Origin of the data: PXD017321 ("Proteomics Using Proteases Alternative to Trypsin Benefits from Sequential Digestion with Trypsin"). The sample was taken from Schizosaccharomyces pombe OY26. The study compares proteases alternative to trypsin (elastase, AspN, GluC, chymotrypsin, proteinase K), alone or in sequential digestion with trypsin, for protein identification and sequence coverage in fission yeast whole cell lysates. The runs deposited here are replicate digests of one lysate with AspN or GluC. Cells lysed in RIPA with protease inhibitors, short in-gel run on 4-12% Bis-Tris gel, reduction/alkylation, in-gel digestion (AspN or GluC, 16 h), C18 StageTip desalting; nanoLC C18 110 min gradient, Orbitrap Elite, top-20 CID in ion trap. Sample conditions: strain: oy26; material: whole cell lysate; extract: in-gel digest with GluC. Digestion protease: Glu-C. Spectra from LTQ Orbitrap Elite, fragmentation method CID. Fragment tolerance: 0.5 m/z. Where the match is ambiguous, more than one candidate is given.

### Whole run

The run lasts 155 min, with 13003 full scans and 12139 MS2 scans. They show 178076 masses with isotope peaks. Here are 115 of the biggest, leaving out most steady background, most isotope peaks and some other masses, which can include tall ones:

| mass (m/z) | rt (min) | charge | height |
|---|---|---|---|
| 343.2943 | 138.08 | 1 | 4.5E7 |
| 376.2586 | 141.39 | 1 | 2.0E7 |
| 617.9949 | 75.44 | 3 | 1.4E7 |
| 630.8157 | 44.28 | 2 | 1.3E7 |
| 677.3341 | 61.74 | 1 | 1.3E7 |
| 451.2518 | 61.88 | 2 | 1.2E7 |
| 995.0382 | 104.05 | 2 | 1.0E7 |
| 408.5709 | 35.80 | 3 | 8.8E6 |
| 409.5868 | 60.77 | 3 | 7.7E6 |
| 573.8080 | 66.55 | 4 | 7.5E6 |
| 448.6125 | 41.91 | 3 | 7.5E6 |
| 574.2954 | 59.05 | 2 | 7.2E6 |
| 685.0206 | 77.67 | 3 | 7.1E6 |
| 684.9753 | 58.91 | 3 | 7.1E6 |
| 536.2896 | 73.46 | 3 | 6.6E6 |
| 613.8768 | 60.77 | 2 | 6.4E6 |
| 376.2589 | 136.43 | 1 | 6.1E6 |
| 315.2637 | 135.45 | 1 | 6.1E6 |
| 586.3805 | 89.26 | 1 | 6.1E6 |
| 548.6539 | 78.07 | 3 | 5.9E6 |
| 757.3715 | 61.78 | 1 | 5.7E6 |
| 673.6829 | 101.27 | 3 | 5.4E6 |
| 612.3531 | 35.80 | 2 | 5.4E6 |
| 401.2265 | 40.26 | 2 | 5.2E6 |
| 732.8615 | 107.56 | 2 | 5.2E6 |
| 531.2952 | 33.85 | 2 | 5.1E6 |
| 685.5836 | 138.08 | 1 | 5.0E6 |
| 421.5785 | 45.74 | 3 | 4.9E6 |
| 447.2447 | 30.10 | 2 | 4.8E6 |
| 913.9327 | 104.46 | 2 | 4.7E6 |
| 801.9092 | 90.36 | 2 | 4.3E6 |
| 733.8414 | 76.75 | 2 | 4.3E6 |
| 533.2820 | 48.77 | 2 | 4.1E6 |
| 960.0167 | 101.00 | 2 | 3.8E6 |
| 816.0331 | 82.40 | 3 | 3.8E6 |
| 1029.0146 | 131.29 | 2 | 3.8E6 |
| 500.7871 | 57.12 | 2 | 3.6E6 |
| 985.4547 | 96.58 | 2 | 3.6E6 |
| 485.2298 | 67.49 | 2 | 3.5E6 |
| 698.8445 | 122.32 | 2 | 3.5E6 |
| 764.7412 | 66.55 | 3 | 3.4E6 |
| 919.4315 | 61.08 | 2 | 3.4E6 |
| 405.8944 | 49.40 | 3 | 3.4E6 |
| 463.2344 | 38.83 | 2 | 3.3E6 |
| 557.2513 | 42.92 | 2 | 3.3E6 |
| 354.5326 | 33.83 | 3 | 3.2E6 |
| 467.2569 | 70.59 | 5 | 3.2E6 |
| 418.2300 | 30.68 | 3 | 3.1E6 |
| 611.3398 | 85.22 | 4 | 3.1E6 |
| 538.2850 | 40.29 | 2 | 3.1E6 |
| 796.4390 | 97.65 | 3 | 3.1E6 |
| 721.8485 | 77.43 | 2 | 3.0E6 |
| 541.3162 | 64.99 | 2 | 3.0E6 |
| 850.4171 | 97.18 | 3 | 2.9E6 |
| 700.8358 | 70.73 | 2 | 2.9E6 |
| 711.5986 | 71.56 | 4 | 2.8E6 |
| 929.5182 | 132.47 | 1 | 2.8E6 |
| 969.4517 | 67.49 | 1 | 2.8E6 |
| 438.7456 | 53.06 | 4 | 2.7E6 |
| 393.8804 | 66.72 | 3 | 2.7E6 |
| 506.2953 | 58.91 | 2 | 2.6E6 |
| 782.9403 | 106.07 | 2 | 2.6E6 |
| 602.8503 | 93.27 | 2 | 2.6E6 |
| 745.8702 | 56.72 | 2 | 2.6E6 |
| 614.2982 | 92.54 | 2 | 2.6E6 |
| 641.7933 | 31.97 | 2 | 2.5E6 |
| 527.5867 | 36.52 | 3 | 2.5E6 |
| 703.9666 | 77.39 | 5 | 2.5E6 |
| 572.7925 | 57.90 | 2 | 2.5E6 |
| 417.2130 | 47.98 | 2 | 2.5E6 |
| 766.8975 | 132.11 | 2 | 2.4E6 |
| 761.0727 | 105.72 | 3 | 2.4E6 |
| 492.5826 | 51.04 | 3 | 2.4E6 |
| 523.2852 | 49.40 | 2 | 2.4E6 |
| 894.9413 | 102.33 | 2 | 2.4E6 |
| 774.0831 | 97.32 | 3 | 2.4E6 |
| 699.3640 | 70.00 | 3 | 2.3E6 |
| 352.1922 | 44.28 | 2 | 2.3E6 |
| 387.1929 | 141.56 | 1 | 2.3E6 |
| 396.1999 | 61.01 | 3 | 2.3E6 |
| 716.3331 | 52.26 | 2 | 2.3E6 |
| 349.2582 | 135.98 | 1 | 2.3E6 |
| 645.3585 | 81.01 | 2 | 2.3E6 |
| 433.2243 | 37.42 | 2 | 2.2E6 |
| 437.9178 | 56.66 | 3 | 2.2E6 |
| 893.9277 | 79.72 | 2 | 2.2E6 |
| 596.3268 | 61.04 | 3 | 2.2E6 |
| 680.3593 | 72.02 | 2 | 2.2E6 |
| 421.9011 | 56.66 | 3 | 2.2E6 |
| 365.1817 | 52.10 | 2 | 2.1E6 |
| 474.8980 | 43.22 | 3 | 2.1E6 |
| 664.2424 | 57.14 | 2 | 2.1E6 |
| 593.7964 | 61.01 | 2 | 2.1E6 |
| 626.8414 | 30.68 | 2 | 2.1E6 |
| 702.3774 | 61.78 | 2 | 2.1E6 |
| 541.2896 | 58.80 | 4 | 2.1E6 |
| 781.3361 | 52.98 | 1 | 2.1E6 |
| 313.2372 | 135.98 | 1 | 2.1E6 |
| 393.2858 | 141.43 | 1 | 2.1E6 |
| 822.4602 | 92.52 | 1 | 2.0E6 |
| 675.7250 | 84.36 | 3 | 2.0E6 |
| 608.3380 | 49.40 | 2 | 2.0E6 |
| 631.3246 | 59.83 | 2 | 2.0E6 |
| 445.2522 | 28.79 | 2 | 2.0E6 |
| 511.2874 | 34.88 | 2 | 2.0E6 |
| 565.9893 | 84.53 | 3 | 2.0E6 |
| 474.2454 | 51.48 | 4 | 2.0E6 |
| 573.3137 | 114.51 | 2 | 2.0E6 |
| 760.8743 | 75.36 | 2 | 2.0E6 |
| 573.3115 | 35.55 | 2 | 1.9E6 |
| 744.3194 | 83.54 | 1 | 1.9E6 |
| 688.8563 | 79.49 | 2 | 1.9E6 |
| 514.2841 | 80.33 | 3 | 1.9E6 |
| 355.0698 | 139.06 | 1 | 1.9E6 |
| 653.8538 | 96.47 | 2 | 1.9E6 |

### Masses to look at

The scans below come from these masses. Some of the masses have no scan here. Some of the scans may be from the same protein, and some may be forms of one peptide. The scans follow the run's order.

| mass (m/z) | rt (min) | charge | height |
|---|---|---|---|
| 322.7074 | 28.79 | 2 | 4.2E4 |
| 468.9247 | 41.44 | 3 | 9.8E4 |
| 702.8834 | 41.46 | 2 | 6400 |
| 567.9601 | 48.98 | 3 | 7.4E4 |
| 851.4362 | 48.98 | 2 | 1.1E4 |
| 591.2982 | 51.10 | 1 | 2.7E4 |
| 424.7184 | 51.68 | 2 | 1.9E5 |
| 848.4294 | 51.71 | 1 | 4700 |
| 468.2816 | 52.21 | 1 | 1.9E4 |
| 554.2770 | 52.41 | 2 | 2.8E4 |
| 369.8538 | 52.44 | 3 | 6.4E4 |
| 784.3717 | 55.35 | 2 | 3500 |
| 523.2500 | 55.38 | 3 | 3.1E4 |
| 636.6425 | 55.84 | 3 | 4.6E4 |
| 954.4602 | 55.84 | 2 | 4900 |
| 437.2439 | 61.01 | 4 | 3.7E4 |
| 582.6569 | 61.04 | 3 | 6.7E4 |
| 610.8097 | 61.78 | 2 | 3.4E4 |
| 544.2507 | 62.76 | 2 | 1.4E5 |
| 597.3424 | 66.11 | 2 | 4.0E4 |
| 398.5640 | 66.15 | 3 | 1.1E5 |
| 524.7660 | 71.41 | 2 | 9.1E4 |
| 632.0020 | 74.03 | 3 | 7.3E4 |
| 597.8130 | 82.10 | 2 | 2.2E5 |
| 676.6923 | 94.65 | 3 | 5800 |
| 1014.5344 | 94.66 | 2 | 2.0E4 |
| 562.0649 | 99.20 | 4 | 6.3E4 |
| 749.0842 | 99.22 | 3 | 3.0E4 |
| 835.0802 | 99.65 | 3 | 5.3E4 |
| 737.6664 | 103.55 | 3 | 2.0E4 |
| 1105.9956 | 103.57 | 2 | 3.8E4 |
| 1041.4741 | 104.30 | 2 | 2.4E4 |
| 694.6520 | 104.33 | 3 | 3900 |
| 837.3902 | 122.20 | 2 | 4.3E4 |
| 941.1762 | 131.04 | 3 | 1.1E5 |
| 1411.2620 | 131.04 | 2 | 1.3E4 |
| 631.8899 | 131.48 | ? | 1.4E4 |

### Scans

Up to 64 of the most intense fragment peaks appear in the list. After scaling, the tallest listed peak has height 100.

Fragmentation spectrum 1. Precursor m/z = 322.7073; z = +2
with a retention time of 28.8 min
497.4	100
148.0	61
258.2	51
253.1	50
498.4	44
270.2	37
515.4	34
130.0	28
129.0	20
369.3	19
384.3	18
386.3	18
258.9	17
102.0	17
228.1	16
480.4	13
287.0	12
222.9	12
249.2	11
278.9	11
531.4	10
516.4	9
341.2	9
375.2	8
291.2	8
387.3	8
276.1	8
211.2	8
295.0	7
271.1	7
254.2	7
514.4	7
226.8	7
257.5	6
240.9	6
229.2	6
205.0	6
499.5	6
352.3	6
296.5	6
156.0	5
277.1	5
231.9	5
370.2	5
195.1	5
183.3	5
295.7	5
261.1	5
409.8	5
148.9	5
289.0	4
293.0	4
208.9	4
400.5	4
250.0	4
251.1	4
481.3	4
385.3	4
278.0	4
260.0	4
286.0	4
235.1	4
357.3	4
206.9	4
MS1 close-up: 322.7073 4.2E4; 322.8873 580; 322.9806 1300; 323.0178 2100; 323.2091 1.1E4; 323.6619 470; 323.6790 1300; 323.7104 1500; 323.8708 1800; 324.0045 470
Peak assignments: none
Proposed peptide: none found

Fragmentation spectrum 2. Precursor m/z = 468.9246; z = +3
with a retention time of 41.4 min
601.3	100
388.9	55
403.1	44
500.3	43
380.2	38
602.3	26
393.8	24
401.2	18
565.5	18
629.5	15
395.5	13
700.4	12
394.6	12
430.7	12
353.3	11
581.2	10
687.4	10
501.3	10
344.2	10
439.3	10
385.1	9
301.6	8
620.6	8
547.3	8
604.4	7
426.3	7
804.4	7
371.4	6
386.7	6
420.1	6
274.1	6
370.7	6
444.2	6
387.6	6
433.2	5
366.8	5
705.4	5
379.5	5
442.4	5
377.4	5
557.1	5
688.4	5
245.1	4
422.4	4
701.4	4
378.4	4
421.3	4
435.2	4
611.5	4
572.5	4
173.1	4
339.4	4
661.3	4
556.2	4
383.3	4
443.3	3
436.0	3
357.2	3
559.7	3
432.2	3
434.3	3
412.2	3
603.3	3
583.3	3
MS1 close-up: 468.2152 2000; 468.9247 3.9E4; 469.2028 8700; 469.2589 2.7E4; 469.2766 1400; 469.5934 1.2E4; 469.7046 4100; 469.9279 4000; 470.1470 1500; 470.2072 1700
Peak assignments: y2 at 245.1, y3 at 401.2, y4 at 500.3, y5 at 601.3, y6 at 700.4, y10(2+) at 565.5, b4 at 547.3, b5 at 604.4, b6 at 705.4, b6(2+) at 353.3, b7 at 804.4, b7(2+) at 403.1, b10(2+) at 581.2, b6-H2O at 687.4, b6-H2O(2+) at 344.2, b7-H2O(2+) at 393.8, y11(2+) or b11(2+) at 629.5, y4 iso1 at 501.3, y5 iso1 at 602.3, y6 iso1 at 701.4
Proposed peptide: FKRDGTVTVRPE, 99%

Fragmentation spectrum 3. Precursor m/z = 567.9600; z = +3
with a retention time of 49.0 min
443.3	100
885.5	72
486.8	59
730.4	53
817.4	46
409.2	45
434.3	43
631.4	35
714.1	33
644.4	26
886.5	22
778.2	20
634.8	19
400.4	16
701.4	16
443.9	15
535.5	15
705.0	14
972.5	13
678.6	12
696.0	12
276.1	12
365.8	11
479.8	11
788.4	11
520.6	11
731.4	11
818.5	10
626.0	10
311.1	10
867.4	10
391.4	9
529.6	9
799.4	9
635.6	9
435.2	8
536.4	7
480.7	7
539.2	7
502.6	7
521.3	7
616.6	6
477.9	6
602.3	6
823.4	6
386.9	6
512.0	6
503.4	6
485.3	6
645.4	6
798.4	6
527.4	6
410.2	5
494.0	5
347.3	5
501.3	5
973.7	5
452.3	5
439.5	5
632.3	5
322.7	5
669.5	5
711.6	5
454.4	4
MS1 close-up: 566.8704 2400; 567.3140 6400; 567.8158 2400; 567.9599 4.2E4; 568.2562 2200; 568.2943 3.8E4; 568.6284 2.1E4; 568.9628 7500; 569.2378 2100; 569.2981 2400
Peak assignments: y2 at 276.1, y3 at 347.3, y4 at 434.3, y6 at 644.4, y6(2+) at 322.7, y7 at 701.4, y8 at 788.4, y9 at 885.5, y9(2+) at 443.3, y10 at 972.5, y10(2+) at 486.8, b6 at 631.4, b7 at 730.4, b7(2+) at 365.8, b8 at 817.4, b8(2+) at 409.2, b10(2+) at 501.3, b11(2+) at 529.6, b13(2+) at 634.8, b14(2+) at 678.6, b15(2+) at 714.1, y9-H2O at 867.4, b5-H2O at 485.3, b8-H2O at 799.4, b8-H2O(2+) at 400.4, b13-H2O(2+) at 626.0, b15-H2O(2+) at 705.0, y4 iso1 at 435.2, b6 iso1 at 632.3, y6 iso1 at 645.4, b7 iso1 at 731.4, b8 iso1 at 818.5, y9 iso1 at 886.5
Proposed peptide: KADSTQVSPSGPISAKE, 99%

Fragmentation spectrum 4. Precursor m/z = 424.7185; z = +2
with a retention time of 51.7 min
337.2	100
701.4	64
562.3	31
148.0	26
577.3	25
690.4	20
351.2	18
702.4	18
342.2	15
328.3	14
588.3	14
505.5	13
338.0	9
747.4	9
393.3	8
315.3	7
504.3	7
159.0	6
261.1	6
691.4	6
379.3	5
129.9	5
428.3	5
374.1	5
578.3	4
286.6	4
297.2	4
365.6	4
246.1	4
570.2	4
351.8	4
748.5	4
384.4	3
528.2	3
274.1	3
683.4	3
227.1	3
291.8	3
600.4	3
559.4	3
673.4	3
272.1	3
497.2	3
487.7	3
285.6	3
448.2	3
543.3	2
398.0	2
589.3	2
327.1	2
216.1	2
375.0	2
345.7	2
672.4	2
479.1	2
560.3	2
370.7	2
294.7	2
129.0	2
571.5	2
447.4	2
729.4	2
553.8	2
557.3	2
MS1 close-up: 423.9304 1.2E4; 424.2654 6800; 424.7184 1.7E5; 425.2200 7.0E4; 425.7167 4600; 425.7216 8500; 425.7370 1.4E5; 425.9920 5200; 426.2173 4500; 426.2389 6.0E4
Peak assignments: y1 at 148.0, y2 at 261.1, y4 at 577.3, y5 at 690.4, y5(2+) at 345.7, y6 at 747.4, b2 at 159.0, b3 at 272.1, b4 at 428.3, b5 at 588.3, b6 at 701.4, b6(2+) at 351.2, y4-H2O at 559.4, y5-H2O at 672.4, y6-H2O at 729.4, b5-H2O at 570.2, b6-H2O at 683.4, y4 iso1 at 578.3, b5 iso1 at 589.3, y5 iso1 at 691.4, b6 iso1 at 702.4, y6 iso1 at 748.5
Proposed peptide: TGLRC(cam)LE, 99%

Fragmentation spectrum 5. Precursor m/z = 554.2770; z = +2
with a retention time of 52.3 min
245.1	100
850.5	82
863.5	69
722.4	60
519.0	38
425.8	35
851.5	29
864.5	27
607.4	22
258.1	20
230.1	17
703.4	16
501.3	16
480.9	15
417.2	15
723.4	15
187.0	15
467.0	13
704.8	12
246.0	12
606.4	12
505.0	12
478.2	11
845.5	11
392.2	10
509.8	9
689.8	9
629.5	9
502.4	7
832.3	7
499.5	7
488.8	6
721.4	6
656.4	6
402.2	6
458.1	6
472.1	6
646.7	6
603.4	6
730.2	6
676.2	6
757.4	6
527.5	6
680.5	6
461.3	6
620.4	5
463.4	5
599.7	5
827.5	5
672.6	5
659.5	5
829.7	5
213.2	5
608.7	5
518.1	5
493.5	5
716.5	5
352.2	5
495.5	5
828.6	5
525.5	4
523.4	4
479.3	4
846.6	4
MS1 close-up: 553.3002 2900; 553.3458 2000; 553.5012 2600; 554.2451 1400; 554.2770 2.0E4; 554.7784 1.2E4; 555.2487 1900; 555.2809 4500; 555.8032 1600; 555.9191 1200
Peak assignments: y2 at 245.1, y3 at 392.2, y5 at 607.4, y6 at 722.4, y7 at 850.5, y7(2+) at 425.8, y8(2+) at 519.0, b2 at 258.1, b4 at 501.3, b5 at 629.5, b6 at 716.5, b7 at 863.5, b8(2+) at 480.9, y4-H2O at 461.3, y8-H2O(2+) at 509.8, b7-H2O at 845.5, a2 at 230.1, b4 iso1 at 502.4, y6 iso1 at 723.4, y7 iso1 at 851.5, b7 iso1 at 864.5
Proposed peptide: AWKDKSFPE, 99%

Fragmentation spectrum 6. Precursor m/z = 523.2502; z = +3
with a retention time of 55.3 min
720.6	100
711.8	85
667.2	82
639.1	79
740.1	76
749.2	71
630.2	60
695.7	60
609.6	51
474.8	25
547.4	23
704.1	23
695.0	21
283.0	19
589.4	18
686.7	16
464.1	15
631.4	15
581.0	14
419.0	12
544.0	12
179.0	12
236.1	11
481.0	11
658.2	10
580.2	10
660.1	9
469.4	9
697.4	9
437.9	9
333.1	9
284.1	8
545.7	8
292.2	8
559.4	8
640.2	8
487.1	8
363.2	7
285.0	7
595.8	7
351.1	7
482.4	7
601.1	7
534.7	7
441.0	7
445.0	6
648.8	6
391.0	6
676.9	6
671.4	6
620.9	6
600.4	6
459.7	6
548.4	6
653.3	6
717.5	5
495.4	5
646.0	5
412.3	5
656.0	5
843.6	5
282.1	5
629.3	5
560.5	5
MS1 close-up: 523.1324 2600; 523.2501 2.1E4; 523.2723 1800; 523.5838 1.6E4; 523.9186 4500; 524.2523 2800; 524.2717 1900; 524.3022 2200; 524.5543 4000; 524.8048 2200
Peak assignments: y1 at 179.0, y2 at 236.1, y3 at 351.1, y10(2+) at 589.4, y11(2+) at 639.1, y12(2+) at 720.6, y13(2+) at 749.2, b3 at 292.2, b4 at 391.0, b5 at 547.4, b10(2+) at 544.0, b11(2+) at 609.6, b12(2+) at 667.2, b13(2+) at 695.7, y3-H2O at 333.1, y4-H2O or b13(3+) at 464.1, b5 iso1 at 548.4
Proposed peptide: AGYVRPKNSLMDGC(cam), 99%

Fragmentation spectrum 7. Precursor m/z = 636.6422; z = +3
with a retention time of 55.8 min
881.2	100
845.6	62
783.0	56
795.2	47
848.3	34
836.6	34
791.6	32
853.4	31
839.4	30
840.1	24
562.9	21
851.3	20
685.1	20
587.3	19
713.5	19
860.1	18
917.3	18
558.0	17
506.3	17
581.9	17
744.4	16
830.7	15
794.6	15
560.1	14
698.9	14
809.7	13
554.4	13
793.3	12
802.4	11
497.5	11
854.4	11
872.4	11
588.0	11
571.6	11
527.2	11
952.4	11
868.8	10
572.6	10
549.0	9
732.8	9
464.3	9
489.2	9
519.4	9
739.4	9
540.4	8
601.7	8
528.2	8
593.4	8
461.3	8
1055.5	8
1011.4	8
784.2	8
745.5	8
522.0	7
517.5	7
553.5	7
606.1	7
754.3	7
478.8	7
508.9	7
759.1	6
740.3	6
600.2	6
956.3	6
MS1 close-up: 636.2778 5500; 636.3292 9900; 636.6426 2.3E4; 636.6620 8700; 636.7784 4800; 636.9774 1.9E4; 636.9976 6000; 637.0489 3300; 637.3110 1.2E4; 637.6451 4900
Peak assignments: y5 at 540.4, y8 at 853.4, y9 at 952.4, y14(2+) at 783.0, b8 at 793.3, b9 at 956.3, b9(2+) at 478.8, b10 at 1055.5, b13(2+) at 685.1, b14(2+) at 713.5, b15(2+) at 795.2, b16(2+) at 845.6, b17(2+) at 881.2, b16-H2O(2+) at 836.6, y7 or y13(2+) at 739.4, y8 iso1 at 854.4
Proposed peptide: GKGTSAQYYVNKAGYTAE, 99%

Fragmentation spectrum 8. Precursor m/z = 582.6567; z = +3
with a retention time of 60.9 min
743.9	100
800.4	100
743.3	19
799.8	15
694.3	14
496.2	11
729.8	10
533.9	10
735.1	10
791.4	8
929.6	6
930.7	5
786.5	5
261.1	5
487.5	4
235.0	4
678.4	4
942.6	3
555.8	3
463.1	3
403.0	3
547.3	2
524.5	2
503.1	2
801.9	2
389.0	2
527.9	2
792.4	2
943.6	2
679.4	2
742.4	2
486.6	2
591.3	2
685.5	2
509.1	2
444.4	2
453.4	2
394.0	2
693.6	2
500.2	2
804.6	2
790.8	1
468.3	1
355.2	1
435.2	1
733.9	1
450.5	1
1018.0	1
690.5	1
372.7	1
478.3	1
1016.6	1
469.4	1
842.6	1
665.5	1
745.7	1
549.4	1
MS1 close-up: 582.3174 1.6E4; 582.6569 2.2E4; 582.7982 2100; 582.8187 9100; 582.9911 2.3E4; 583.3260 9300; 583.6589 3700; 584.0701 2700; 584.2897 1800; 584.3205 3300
Relative to scan 2, the neutral mass is about 341.20 Da heavier. Recurring here: scan 2's b4 and b7(2+). Shifted by that mass: that scan's y5 to 942.6 (y8 here).
Peak assignments: y2 at 261.1, y8 at 942.6, b4 at 547.3, b7(2+) at 403.0, b9(2+) at 503.1, b12(2+) at 694.3, b13(2+) at 743.3, b13(3+) at 496.2, b7-H2O at 786.5, y14(3+) or b14(3+) at 533.9, y14(2+) or b14(2+) at 799.8, y8 iso1 at 943.6
Proposed peptide: FKRDGTVTVRPEVLE, 99%

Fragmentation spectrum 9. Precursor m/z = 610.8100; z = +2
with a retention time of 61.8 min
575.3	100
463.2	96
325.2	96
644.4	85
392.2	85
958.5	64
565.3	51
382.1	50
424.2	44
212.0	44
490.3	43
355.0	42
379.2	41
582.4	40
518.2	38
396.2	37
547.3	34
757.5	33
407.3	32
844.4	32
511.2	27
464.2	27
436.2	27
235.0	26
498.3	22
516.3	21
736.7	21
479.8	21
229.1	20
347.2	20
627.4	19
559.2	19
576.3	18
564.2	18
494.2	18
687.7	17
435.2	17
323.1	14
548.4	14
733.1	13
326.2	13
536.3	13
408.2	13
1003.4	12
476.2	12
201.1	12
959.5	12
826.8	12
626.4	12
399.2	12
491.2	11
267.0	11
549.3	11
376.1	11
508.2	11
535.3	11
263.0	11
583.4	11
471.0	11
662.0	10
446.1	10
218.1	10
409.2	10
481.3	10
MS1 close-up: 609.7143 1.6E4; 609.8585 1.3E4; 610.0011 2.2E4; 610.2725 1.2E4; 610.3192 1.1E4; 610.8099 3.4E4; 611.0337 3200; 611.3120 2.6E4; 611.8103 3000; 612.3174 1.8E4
Peak assignments: y2 at 218.1, y5 at 516.3, y6 at 644.4, y7 at 757.5, y7(2+) at 379.2, y8 at 844.4, y9 at 958.5, y9(2+) at 479.8, b2 at 263.0, b9 at 1003.4, y2-NH3 at 201.1, y6-NH3 at 627.4, b4-H2O at 446.1, b5-H2O at 559.2, a2 at 235.0, a4 at 436.2, y9 iso1 at 959.5
Proposed peptide: MMNSIQQAVAK, 99%

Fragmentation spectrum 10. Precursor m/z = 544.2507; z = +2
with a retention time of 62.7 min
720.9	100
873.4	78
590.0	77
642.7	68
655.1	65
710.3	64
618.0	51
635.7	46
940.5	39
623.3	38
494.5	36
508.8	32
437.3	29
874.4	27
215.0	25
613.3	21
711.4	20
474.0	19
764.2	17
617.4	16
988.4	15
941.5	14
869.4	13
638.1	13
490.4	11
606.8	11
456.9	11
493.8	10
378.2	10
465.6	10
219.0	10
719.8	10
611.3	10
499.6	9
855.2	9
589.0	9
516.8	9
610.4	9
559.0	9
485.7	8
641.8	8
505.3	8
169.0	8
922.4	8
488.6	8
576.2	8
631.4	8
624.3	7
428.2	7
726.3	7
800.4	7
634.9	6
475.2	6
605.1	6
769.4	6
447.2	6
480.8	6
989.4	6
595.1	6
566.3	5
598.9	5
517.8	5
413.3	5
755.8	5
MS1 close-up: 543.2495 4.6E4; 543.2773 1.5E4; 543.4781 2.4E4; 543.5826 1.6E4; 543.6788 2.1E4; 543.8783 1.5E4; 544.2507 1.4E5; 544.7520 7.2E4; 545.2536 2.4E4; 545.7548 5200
Peak assignments: y2 at 219.0, y5 at 623.3, y6 at 710.3, y7 at 873.4, y8 at 988.4, b2 at 215.0, b3 at 378.2, b7 at 869.4, b8 at 940.5, y7-H2O(2+) at 428.2, b4-H2O at 447.2, b5-H2O at 576.2, b8-H2O at 922.4, a5 at 566.3, y7(2+) or a4 at 437.3, y5 iso1 at 624.3, y6 iso1 at 711.4, y7 iso1 at 874.4, b8 iso1 at 941.5, y8 iso1 at 989.4
Proposed peptide: VDYSEKFAE, 99%

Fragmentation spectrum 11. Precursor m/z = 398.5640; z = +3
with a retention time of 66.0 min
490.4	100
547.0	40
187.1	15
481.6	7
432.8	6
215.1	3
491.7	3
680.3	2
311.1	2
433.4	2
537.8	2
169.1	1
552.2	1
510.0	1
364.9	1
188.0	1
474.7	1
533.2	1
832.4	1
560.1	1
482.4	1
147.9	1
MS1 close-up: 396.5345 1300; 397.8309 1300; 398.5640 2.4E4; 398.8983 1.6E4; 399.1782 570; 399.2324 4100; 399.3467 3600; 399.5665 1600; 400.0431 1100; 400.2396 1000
Peak assignments: y5 at 680.3, y7(2+) at 432.8, y8(2+) at 490.4, y9(2+) at 547.0, b2 at 215.1, a2 at 187.1
Proposed peptide: TIDAIKKIYE, 99%

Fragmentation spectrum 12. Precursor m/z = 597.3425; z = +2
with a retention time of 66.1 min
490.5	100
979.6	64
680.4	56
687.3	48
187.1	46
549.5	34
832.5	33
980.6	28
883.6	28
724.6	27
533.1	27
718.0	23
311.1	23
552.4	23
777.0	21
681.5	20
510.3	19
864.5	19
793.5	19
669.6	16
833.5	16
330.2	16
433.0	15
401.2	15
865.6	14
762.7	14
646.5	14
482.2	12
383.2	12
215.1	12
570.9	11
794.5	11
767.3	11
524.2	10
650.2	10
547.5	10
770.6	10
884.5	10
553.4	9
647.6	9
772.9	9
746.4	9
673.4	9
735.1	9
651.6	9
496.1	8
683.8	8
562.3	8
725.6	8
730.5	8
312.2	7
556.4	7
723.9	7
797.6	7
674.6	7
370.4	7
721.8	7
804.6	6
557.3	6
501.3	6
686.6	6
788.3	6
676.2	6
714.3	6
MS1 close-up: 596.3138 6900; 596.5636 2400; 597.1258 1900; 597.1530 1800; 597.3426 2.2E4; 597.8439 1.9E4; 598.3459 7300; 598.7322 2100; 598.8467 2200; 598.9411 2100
Same neutral mass as scan 11, in a different charge state and at about the same time. Shared peaks include that scan's b2, y5, y7(2+) and y8(2+).
Peak assignments: y2 at 311.1, y4 at 552.4, y5 at 680.4, y6 at 793.5, y7 at 864.5, y7(2+) at 433.0, y8 at 979.6, y8(2+) at 490.5, b2 at 215.1, b3 at 330.2, b4 at 401.2, b7 at 770.6, b8 at 883.6, b4-H2O at 383.2, a2 at 187.1, y4 iso1 at 553.4, y5 iso1 at 681.5, y6 iso1 at 794.5, b8 iso1 at 884.5, y8 iso1 at 980.6
Proposed peptide: TIDAIKKIYE, 99%

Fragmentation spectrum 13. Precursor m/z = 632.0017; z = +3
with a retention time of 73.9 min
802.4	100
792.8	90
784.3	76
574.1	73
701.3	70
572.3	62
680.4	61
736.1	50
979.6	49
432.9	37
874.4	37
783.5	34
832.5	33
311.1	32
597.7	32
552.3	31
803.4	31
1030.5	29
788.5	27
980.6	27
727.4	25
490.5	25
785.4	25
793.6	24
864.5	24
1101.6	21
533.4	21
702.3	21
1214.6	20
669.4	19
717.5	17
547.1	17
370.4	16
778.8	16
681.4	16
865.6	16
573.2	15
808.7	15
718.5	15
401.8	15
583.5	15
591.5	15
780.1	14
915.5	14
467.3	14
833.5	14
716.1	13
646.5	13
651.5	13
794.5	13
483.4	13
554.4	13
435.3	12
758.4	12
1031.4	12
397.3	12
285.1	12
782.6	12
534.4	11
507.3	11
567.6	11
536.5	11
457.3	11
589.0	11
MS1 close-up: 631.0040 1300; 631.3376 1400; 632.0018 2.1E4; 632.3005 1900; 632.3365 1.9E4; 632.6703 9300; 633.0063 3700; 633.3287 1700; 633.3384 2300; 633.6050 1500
Against scan 12, this peptide measures about 700.31 Da heavier. Recurring here: that scan's y2, y4, y5, y7, y7(2+), y8 and y8(2+). Moved by the same mass: scan 12's b2 to 915.5 (b8 here), b3 to 1030.5 (b9 here), b4 to 1101.6 (b10 here).
Peak assignments: y2 at 311.1, y4 at 552.3, y5 at 680.4, y6(2+) at 397.3, y7 at 864.5, y7(2+) at 432.9, y8 at 979.6, y8(2+) at 490.5, y10(2+) at 597.7, b4 at 457.3, b5 at 572.3, b6 at 701.3, b7 at 802.4, b7(2+) at 401.8, b8 at 915.5, b9 at 1030.5, b10 at 1101.6, b11 at 1214.6, b13(2+) at 736.1, b14(2+) at 792.8, b15(2+) at 874.4, b5-H2O at 554.4, b14-H2O(2+) at 783.5, y9(2+) or y14(3+) at 547.1, b5 iso1 at 573.2, y5 iso1 at 681.4, b6 iso1 at 702.3, b7 iso1 at 803.4, y7 iso1 at 865.6, y8 iso1 at 980.6, b9 iso1 at 1031.4
Proposed peptide: RVSNDETIDAIKKIYE, 99%

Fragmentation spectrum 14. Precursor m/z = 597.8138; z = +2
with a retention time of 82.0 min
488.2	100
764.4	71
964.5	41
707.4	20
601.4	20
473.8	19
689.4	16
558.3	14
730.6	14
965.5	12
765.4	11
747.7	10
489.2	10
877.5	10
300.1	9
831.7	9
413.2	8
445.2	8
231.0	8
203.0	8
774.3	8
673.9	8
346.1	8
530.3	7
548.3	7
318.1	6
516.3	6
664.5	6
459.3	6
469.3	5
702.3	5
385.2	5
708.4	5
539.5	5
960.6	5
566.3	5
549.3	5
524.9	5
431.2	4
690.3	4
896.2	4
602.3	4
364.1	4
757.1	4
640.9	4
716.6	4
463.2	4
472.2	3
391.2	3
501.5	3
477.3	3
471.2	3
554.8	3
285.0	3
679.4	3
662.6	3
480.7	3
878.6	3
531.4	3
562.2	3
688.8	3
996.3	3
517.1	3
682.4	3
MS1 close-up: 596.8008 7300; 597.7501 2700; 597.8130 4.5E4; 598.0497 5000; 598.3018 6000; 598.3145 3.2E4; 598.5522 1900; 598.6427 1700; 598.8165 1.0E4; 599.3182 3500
Peak assignments: y3 at 391.2, y4 at 488.2, y5 at 601.4, y6 at 764.4, y7 at 877.5, y8 at 964.5, b2 at 231.0, b3 at 318.1, b4 at 431.2, b6 at 707.4, b8 at 960.6, y4-NH3 at 471.2, y8-H2O(2+) at 473.8, b3-H2O at 300.1, b4-H2O at 413.2, b6-H2O at 689.4, a5 at 566.3, a6 at 679.4, y4 iso1 at 489.2, y5 iso1 at 602.3, b6-H2O iso1 at 690.3, b6 iso1 at 708.4, y6 iso1 at 765.4, y7 iso1 at 878.6, y8 iso1 at 965.5
Proposed peptide: VMSLYIPRSE, 99%

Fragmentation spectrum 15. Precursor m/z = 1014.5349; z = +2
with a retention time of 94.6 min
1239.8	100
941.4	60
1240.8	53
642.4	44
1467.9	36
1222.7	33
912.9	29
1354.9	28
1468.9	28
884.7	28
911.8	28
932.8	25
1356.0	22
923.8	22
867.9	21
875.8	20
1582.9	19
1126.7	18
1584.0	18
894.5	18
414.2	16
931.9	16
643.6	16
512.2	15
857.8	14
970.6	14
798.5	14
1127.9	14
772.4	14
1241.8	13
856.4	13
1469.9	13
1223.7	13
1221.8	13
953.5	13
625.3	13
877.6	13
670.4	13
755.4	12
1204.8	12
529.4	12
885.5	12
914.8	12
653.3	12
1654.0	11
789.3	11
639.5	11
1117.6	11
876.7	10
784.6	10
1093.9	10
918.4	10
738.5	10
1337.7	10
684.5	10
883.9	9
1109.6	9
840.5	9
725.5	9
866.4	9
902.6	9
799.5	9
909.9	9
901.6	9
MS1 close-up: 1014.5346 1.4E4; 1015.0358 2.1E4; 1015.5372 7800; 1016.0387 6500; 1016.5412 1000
Peak assignments: y7 at 789.3, y8 at 902.6, y10 at 1117.6, b6 at 684.5, b7 at 798.5, b8 at 911.8, b10 at 1126.7, b11 at 1239.8, b12 at 1354.9, b13 at 1467.9, b14 at 1582.9, b15 at 1654.0, b17(2+) at 941.4, y7-NH3 at 772.4, b10-NH3 at 1109.6, b11-H2O at 1221.8, b11-NH3 at 1222.7, b7 iso1 at 799.5, b11-NH3 iso1 at 1223.7, b11 iso1 at 1240.8, b12 iso1 at 1356.0, b13 iso1 at 1468.9, b14 iso1 at 1584.0
Proposed peptide: LQKSLNNLNTIDIDANLE, 99%

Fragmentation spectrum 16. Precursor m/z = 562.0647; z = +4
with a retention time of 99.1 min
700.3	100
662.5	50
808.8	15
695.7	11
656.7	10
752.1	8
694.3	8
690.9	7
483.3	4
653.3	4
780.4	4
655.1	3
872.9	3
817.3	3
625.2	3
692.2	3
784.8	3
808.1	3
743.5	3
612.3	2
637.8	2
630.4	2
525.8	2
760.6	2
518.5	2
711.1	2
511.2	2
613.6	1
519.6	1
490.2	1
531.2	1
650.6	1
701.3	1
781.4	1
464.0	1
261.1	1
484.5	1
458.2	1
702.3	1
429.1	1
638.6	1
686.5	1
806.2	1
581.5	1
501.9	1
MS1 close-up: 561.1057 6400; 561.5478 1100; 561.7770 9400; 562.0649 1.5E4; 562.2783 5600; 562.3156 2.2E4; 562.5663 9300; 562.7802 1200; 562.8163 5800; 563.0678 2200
Peak assignments: y5 at 630.4, y6 at 743.5, y14(2+) at 784.8, b11(2+) at 637.8, b12(2+) at 695.7, b13(2+) at 752.1, b14(2+) at 808.8, b17(3+) at 662.5, b18(3+) at 700.3, y5-H2O at 612.3, b18-H2O(3+) at 694.3
Proposed peptide: RTC(cam)IFSGKPNIDILKQIIE, 99%

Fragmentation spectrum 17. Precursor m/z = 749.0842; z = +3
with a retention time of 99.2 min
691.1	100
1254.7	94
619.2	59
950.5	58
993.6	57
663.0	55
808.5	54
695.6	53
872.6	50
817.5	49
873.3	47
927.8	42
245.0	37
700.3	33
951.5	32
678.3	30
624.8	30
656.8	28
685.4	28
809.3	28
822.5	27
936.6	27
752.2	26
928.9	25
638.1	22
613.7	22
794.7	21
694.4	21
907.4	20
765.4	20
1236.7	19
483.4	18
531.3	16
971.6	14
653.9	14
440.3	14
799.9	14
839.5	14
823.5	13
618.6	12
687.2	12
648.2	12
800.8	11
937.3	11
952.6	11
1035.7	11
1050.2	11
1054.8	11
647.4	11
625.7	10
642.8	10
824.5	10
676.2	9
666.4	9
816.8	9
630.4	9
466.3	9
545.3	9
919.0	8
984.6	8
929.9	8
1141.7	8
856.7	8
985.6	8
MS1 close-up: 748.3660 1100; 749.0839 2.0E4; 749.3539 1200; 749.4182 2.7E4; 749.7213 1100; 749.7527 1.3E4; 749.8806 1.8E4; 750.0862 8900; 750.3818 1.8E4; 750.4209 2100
The same neutral mass as scan 16, in a different charge state and at about the same time. Shared peaks include scan 16's b11(2+), b12(2+), b13(2+), b14(2+), b18(3+) and y5.
Peak assignments: y5 at 630.4, y7 at 856.7, y8 at 971.6, b4 at 531.3, b5 at 678.3, b6 at 765.4, b7 at 822.5, b8 at 950.5, b11(2+) at 638.1, b12(2+) at 695.6, b13(2+) at 752.2, b14(2+) at 808.5, b15(2+) at 872.6, b16(2+) at 936.6, b16(3+) at 624.8, b18(3+) at 700.3, y7-NH3 at 839.5, b7 iso1 at 823.5, b8 iso1 at 951.5
Proposed peptide: RTC(cam)IFSGKPNIDILKQIIE, 99%

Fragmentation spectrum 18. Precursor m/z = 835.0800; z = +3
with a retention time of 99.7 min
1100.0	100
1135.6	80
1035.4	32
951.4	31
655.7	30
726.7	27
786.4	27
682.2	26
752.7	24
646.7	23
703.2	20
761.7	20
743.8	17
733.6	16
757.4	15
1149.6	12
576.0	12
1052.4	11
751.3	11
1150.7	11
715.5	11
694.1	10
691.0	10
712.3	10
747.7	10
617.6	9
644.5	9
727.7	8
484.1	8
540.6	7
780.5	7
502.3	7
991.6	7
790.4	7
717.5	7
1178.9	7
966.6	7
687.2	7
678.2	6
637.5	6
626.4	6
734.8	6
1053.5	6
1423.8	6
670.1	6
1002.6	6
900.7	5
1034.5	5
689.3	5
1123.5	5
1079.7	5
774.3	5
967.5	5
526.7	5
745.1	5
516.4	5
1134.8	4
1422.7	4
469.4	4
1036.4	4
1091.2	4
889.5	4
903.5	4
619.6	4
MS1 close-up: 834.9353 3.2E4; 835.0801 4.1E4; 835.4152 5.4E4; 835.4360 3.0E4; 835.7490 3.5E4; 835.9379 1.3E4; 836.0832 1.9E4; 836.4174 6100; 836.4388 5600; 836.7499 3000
Peak assignments: y10 at 1052.4, y11 at 1123.5, b7 at 966.6, b7(2+) at 484.1, b8 at 1079.7, b9(2+) at 576.0, b11(2+) at 691.0, b12(2+) at 726.7, b15(2+) at 900.7, b16(2+) at 951.4, b18(2+) at 1035.4, b19(2+) at 1100.0, b19(3+) at 733.6, b20(2+) at 1135.6, b20(3+) at 757.4, b21(3+) at 786.4, y10-H2O at 1034.5, b7 iso1 at 967.5, y10 iso1 at 1053.5
Proposed peptide: RYLWYLALATEAPNHTPAEASE, 99%

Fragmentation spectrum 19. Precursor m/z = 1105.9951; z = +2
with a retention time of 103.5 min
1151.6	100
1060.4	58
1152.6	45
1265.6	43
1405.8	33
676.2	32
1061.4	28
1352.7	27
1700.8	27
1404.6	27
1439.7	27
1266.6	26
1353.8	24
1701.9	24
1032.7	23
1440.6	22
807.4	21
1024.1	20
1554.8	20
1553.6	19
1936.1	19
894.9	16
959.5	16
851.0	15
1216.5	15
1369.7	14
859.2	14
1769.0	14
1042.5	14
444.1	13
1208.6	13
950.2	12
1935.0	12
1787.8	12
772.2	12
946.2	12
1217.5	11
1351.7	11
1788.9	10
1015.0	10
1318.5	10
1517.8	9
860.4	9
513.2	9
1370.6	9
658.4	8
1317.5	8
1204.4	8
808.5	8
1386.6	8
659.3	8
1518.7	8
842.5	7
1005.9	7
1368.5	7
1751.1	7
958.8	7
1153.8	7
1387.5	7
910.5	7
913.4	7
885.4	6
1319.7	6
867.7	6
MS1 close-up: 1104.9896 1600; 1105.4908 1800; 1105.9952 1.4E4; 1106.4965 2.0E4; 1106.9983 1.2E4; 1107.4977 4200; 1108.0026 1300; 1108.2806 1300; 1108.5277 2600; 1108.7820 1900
Peak assignments: y5 at 658.4, y6 at 772.2, y10 at 1060.4, y11 at 1216.5, y12 at 1317.5, y13 at 1404.6, y14 at 1517.8, b4 at 444.1, b7 at 807.4, b10 at 1151.6, b11 at 1208.6, b12 at 1265.6, b13 at 1352.7, b14 at 1439.7, b15 at 1553.6, b16 at 1700.8, b16(2+) at 851.0, b17 at 1787.8, b18 at 1935.0, y10-H2O at 1042.5, y13-H2O at 1386.6, b5-H2O at 513.2, b6-H2O at 676.2, b17-H2O(2+) at 885.4, b19(2+) or y19-H2O(2+) at 1032.7, b7 iso1 at 808.5, y10 iso1 at 1061.4, b10 iso1 at 1152.6, y11 iso1 at 1217.5, b12 iso1 at 1266.6, b13 iso1 at 1353.8, b14 iso1 at 1440.6, y14 iso1 at 1518.7, b15 iso1 at 1554.8, b16 iso1 at 1701.9, b17 iso1 at 1788.9
Proposed peptide: (ac)-SSQVSYLSTRGGSSNFSFEE, 99%

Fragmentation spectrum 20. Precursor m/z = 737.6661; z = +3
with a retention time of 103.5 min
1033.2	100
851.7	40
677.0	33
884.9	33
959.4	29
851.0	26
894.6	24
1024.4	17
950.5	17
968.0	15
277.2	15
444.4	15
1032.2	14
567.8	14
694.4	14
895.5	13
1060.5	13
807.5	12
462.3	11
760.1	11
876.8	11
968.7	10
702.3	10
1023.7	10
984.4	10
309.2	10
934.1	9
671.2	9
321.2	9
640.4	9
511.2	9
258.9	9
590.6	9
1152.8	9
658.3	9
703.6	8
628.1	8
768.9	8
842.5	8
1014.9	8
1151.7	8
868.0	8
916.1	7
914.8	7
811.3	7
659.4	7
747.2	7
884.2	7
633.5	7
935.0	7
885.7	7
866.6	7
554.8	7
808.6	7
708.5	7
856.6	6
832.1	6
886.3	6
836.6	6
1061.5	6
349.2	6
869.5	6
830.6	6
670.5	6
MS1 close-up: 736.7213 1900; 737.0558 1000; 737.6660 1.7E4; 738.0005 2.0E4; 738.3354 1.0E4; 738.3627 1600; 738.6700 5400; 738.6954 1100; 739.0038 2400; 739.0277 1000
Same neutral mass as scan 19, at another charge and at about the same time. Recurring here: scan 19's b4, b7, b10, b16(2+), y5 and y10.
Peak assignments: y2 at 277.2, y4 at 511.2, y5 at 658.3, y10 at 1060.5, y16(2+) at 884.9, y17(2+) at 934.1, b4 at 444.4, b6 at 694.4, b7 at 807.5, b10 at 1151.7, b12(2+) at 633.5, b13(2+) at 677.0, b16(2+) at 851.0, b18(2+) at 968.0, y5-H2O at 640.4, y15-H2O(2+) at 832.1, b19-H2O(2+) at 1023.7, b17(2+) or b8 at 894.6, b7 iso1 at 808.6, y10 iso1 at 1061.5
Proposed peptide: (ac)-SSQVSYLSTRGGSSNFSFEE, 99%

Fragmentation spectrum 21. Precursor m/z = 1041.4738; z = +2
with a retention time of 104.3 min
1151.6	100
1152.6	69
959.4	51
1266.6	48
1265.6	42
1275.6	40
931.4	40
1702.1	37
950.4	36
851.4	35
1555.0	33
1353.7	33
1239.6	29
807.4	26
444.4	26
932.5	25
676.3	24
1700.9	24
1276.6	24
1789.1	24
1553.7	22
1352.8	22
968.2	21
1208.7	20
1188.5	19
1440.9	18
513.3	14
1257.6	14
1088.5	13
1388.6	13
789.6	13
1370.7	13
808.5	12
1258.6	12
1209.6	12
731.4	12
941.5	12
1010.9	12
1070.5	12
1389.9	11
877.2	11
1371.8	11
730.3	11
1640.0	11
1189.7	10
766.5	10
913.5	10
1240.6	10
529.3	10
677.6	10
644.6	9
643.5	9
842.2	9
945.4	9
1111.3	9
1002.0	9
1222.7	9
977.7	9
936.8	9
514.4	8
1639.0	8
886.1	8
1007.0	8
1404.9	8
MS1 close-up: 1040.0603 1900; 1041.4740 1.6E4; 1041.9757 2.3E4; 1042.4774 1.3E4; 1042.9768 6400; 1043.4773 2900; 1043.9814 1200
Compared with scan 19, the neutral mass is about 129.04 Da lighter. Recurring here: scan 19's b4, b7, b10, b11, b12, b13, b15 and b16. Moved by the same mass: that scan's y5 to 529.3 (y4 here), y10 to 931.4 (y9 here), y12 to 1188.5 (y11 here), y13 to 1275.6 (y12 here), y14 to 1388.6 (y13 here).
Peak assignments: y4 at 529.3, y6 at 730.3, y9 at 931.4, y11 at 1188.5, y12 at 1275.6, y13 at 1388.6, b4 at 444.4, b7 at 807.4, b10 at 1151.6, b11 at 1208.7, b12 at 1265.6, b13 at 1352.8, b15 at 1553.7, b16 at 1700.9, y10-NH3 at 1070.5, y12-H2O at 1257.6, y13-H2O at 1370.7, b5-H2O at 513.3, b6-H2O at 676.3, b18(2+) or y18-H2O(2+) at 968.2, b7 iso1 at 808.5, y9 iso1 at 932.5, b10 iso1 at 1152.6, y11 iso1 at 1189.7, b11 iso1 at 1209.6, y12 iso1 at 1276.6, y13-H2O iso1 at 1371.8
Proposed peptide: (ac)-SSQVSYLSTRGGSSNFSFE, 99%

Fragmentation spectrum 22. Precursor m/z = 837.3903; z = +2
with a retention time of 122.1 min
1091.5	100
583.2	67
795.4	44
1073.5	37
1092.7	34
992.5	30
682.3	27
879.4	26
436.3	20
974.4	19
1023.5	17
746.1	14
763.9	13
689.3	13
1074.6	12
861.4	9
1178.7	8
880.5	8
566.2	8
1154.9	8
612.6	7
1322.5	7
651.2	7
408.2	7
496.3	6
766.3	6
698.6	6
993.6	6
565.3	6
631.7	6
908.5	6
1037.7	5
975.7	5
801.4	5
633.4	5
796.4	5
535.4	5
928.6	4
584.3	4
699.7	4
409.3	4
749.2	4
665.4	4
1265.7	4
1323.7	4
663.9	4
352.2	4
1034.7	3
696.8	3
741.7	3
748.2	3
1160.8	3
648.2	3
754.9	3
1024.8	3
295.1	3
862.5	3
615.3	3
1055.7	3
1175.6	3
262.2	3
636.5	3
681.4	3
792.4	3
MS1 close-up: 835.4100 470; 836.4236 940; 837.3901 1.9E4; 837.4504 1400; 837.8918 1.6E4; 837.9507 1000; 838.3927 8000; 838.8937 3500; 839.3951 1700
Peak assignments: y2 at 295.1, y4 at 496.3, y5 at 583.2, y6 at 682.3, y7 at 795.4, y8 at 908.5, y9 at 1023.5, y12 at 1322.5, b3 at 352.2, b6 at 651.2, b7 at 766.3, b8 at 879.4, b9 at 992.5, b10 at 1091.5, b11 at 1178.7, b12 at 1265.7, y5-H2O at 565.3, y5-NH3 at 566.2, b8-H2O at 861.4, b9-H2O at 974.4, b10-H2O at 1073.5, y5 iso1 at 584.3, y7 iso1 at 796.4, b8-H2O iso1 at 862.5, b8 iso1 at 880.5, b9 iso1 at 993.6, b10-H2O iso1 at 1074.6, b10 iso1 at 1092.7
Proposed peptide: TYSPAMDILVSSNFE, 99%

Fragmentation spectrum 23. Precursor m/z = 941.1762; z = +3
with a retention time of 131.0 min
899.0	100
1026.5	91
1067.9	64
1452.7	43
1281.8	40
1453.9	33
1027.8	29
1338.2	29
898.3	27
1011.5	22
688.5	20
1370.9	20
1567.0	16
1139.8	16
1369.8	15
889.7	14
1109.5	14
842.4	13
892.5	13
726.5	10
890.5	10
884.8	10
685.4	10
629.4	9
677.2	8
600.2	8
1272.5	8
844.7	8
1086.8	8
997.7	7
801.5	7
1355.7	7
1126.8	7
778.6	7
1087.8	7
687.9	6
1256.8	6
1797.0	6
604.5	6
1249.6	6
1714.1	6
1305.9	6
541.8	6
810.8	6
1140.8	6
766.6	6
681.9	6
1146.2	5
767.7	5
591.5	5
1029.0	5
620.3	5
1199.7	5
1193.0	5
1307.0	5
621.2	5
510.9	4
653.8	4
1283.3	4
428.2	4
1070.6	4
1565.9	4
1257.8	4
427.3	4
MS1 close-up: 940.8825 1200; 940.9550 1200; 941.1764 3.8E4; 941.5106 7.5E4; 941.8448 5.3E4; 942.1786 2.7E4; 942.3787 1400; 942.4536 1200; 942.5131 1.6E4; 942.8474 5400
Peak assignments: y6 at 688.5, y7 at 801.5, y9 at 1026.5, y10 at 1139.8, y12 at 1355.7, y13 at 1452.7, y14 at 1565.9, b12 at 1109.5, b13 at 1256.8, b14 at 1369.8, b14(2+) at 685.4, b17(2+) at 842.4, b18(2+) at 899.0, b20(2+) at 1011.5, b21(2+) at 1067.9, b26(2+) at 1338.2, b18-H2O(2+) at 889.7, y10 iso1 at 1140.8, b13 iso1 at 1257.8
Proposed peptide: AVLKGLANDGGLFIPSEIPQLPSGWIE, 90%

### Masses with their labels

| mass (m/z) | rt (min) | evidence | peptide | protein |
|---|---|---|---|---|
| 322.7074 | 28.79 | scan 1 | no label | - |
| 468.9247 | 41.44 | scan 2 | FKRDGTVTVRPE | thrc |
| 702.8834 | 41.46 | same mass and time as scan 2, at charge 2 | FKRDGTVTVRPE | thrc |
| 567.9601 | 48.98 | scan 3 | KADSTQVSPSGPISAKE | thrc |
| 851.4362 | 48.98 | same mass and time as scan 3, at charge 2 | KADSTQVSPSGPISAKE | thrc |
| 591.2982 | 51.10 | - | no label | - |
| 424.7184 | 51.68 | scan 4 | TGLRC(cam)LE | thrc |
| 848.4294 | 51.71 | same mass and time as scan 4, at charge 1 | TGLRC(cam)LE | thrc |
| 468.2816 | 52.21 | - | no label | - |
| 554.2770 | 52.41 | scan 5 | AWKDKSFPE | thrc |
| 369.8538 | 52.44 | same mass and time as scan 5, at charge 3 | AWKDKSFPE | thrc |
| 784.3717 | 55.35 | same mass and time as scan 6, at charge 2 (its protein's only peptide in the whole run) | AGYVRPKNSLMDGC(cam) | SPAC17G6.11c (rests on one peptide) |
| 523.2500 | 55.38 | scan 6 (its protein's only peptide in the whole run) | AGYVRPKNSLMDGC(cam) | SPAC17G6.11c (rests on one peptide) |
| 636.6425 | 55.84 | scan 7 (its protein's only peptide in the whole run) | GKGTSAQYYVNKAGYTAE | psu1 (rests on one peptide) |
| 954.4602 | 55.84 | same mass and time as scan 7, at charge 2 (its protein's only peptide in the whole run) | GKGTSAQYYVNKAGYTAE | psu1 (rests on one peptide) |
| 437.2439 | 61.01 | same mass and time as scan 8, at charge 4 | FKRDGTVTVRPEVLE | thrc |
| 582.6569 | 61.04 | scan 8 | FKRDGTVTVRPEVLE | thrc |
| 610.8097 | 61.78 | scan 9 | MMNSIQQAVAK | rpn501 |
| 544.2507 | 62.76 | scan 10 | VDYSEKFAE | rpn501 |
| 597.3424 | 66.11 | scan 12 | TIDAIKKIYE | thrc |
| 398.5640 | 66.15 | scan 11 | TIDAIKKIYE | thrc |
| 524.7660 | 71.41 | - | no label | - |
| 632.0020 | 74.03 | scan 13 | RVSNDETIDAIKKIYE | thrc |
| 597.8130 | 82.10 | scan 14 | VMSLYIPRSE | thrc |
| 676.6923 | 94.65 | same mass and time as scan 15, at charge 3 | LQKSLNNLNTIDIDANLE | rpn501 |
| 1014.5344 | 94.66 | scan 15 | LQKSLNNLNTIDIDANLE | rpn501 |
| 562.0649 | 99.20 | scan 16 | RTC(cam)IFSGKPNIDILKQIIE | thrc |
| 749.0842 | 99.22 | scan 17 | RTC(cam)IFSGKPNIDILKQIIE | thrc |
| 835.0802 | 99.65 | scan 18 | RYLWYLALATEAPNHTPAEASE | thrc |
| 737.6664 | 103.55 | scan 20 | (ac)-SSQVSYLSTRGGSSNFSFEE | thrc |
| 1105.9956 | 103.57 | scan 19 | (ac)-SSQVSYLSTRGGSSNFSFEE | thrc |
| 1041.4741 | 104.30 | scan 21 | (ac)-SSQVSYLSTRGGSSNFSFE | thrc |
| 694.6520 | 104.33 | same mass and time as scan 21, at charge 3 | (ac)-SSQVSYLSTRGGSSNFSFE | thrc |
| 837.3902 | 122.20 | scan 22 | TYSPAMDILVSSNFE | thrc |
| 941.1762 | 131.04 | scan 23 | AVLKGLANDGGLFIPSEIPQLPSGWIE | thrc |
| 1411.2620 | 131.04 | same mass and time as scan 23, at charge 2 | AVLKGLANDGGLFIPSEIPQLPSGWIE | thrc |
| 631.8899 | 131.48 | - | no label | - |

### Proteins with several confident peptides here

- Scans 2, 3, 4, 5, 8, 11, 12, 13, 14, 16, 17, 18, 19, 20, 21, 22 and 23: 14 peptides of Threonine synthase (thrc, Q42598). These scans cover residues 2-57, 62-71, 312-365, 374-388, 398-413, 429-435 and 488-506 of its 514 residues.
- Scans 9, 10 and 15: 3 peptides of 26S proteasome regulatory subunit rpn501 (rpn501, P0CU17). These scans cover residues 7-33 and 433-443 of its 443 residues.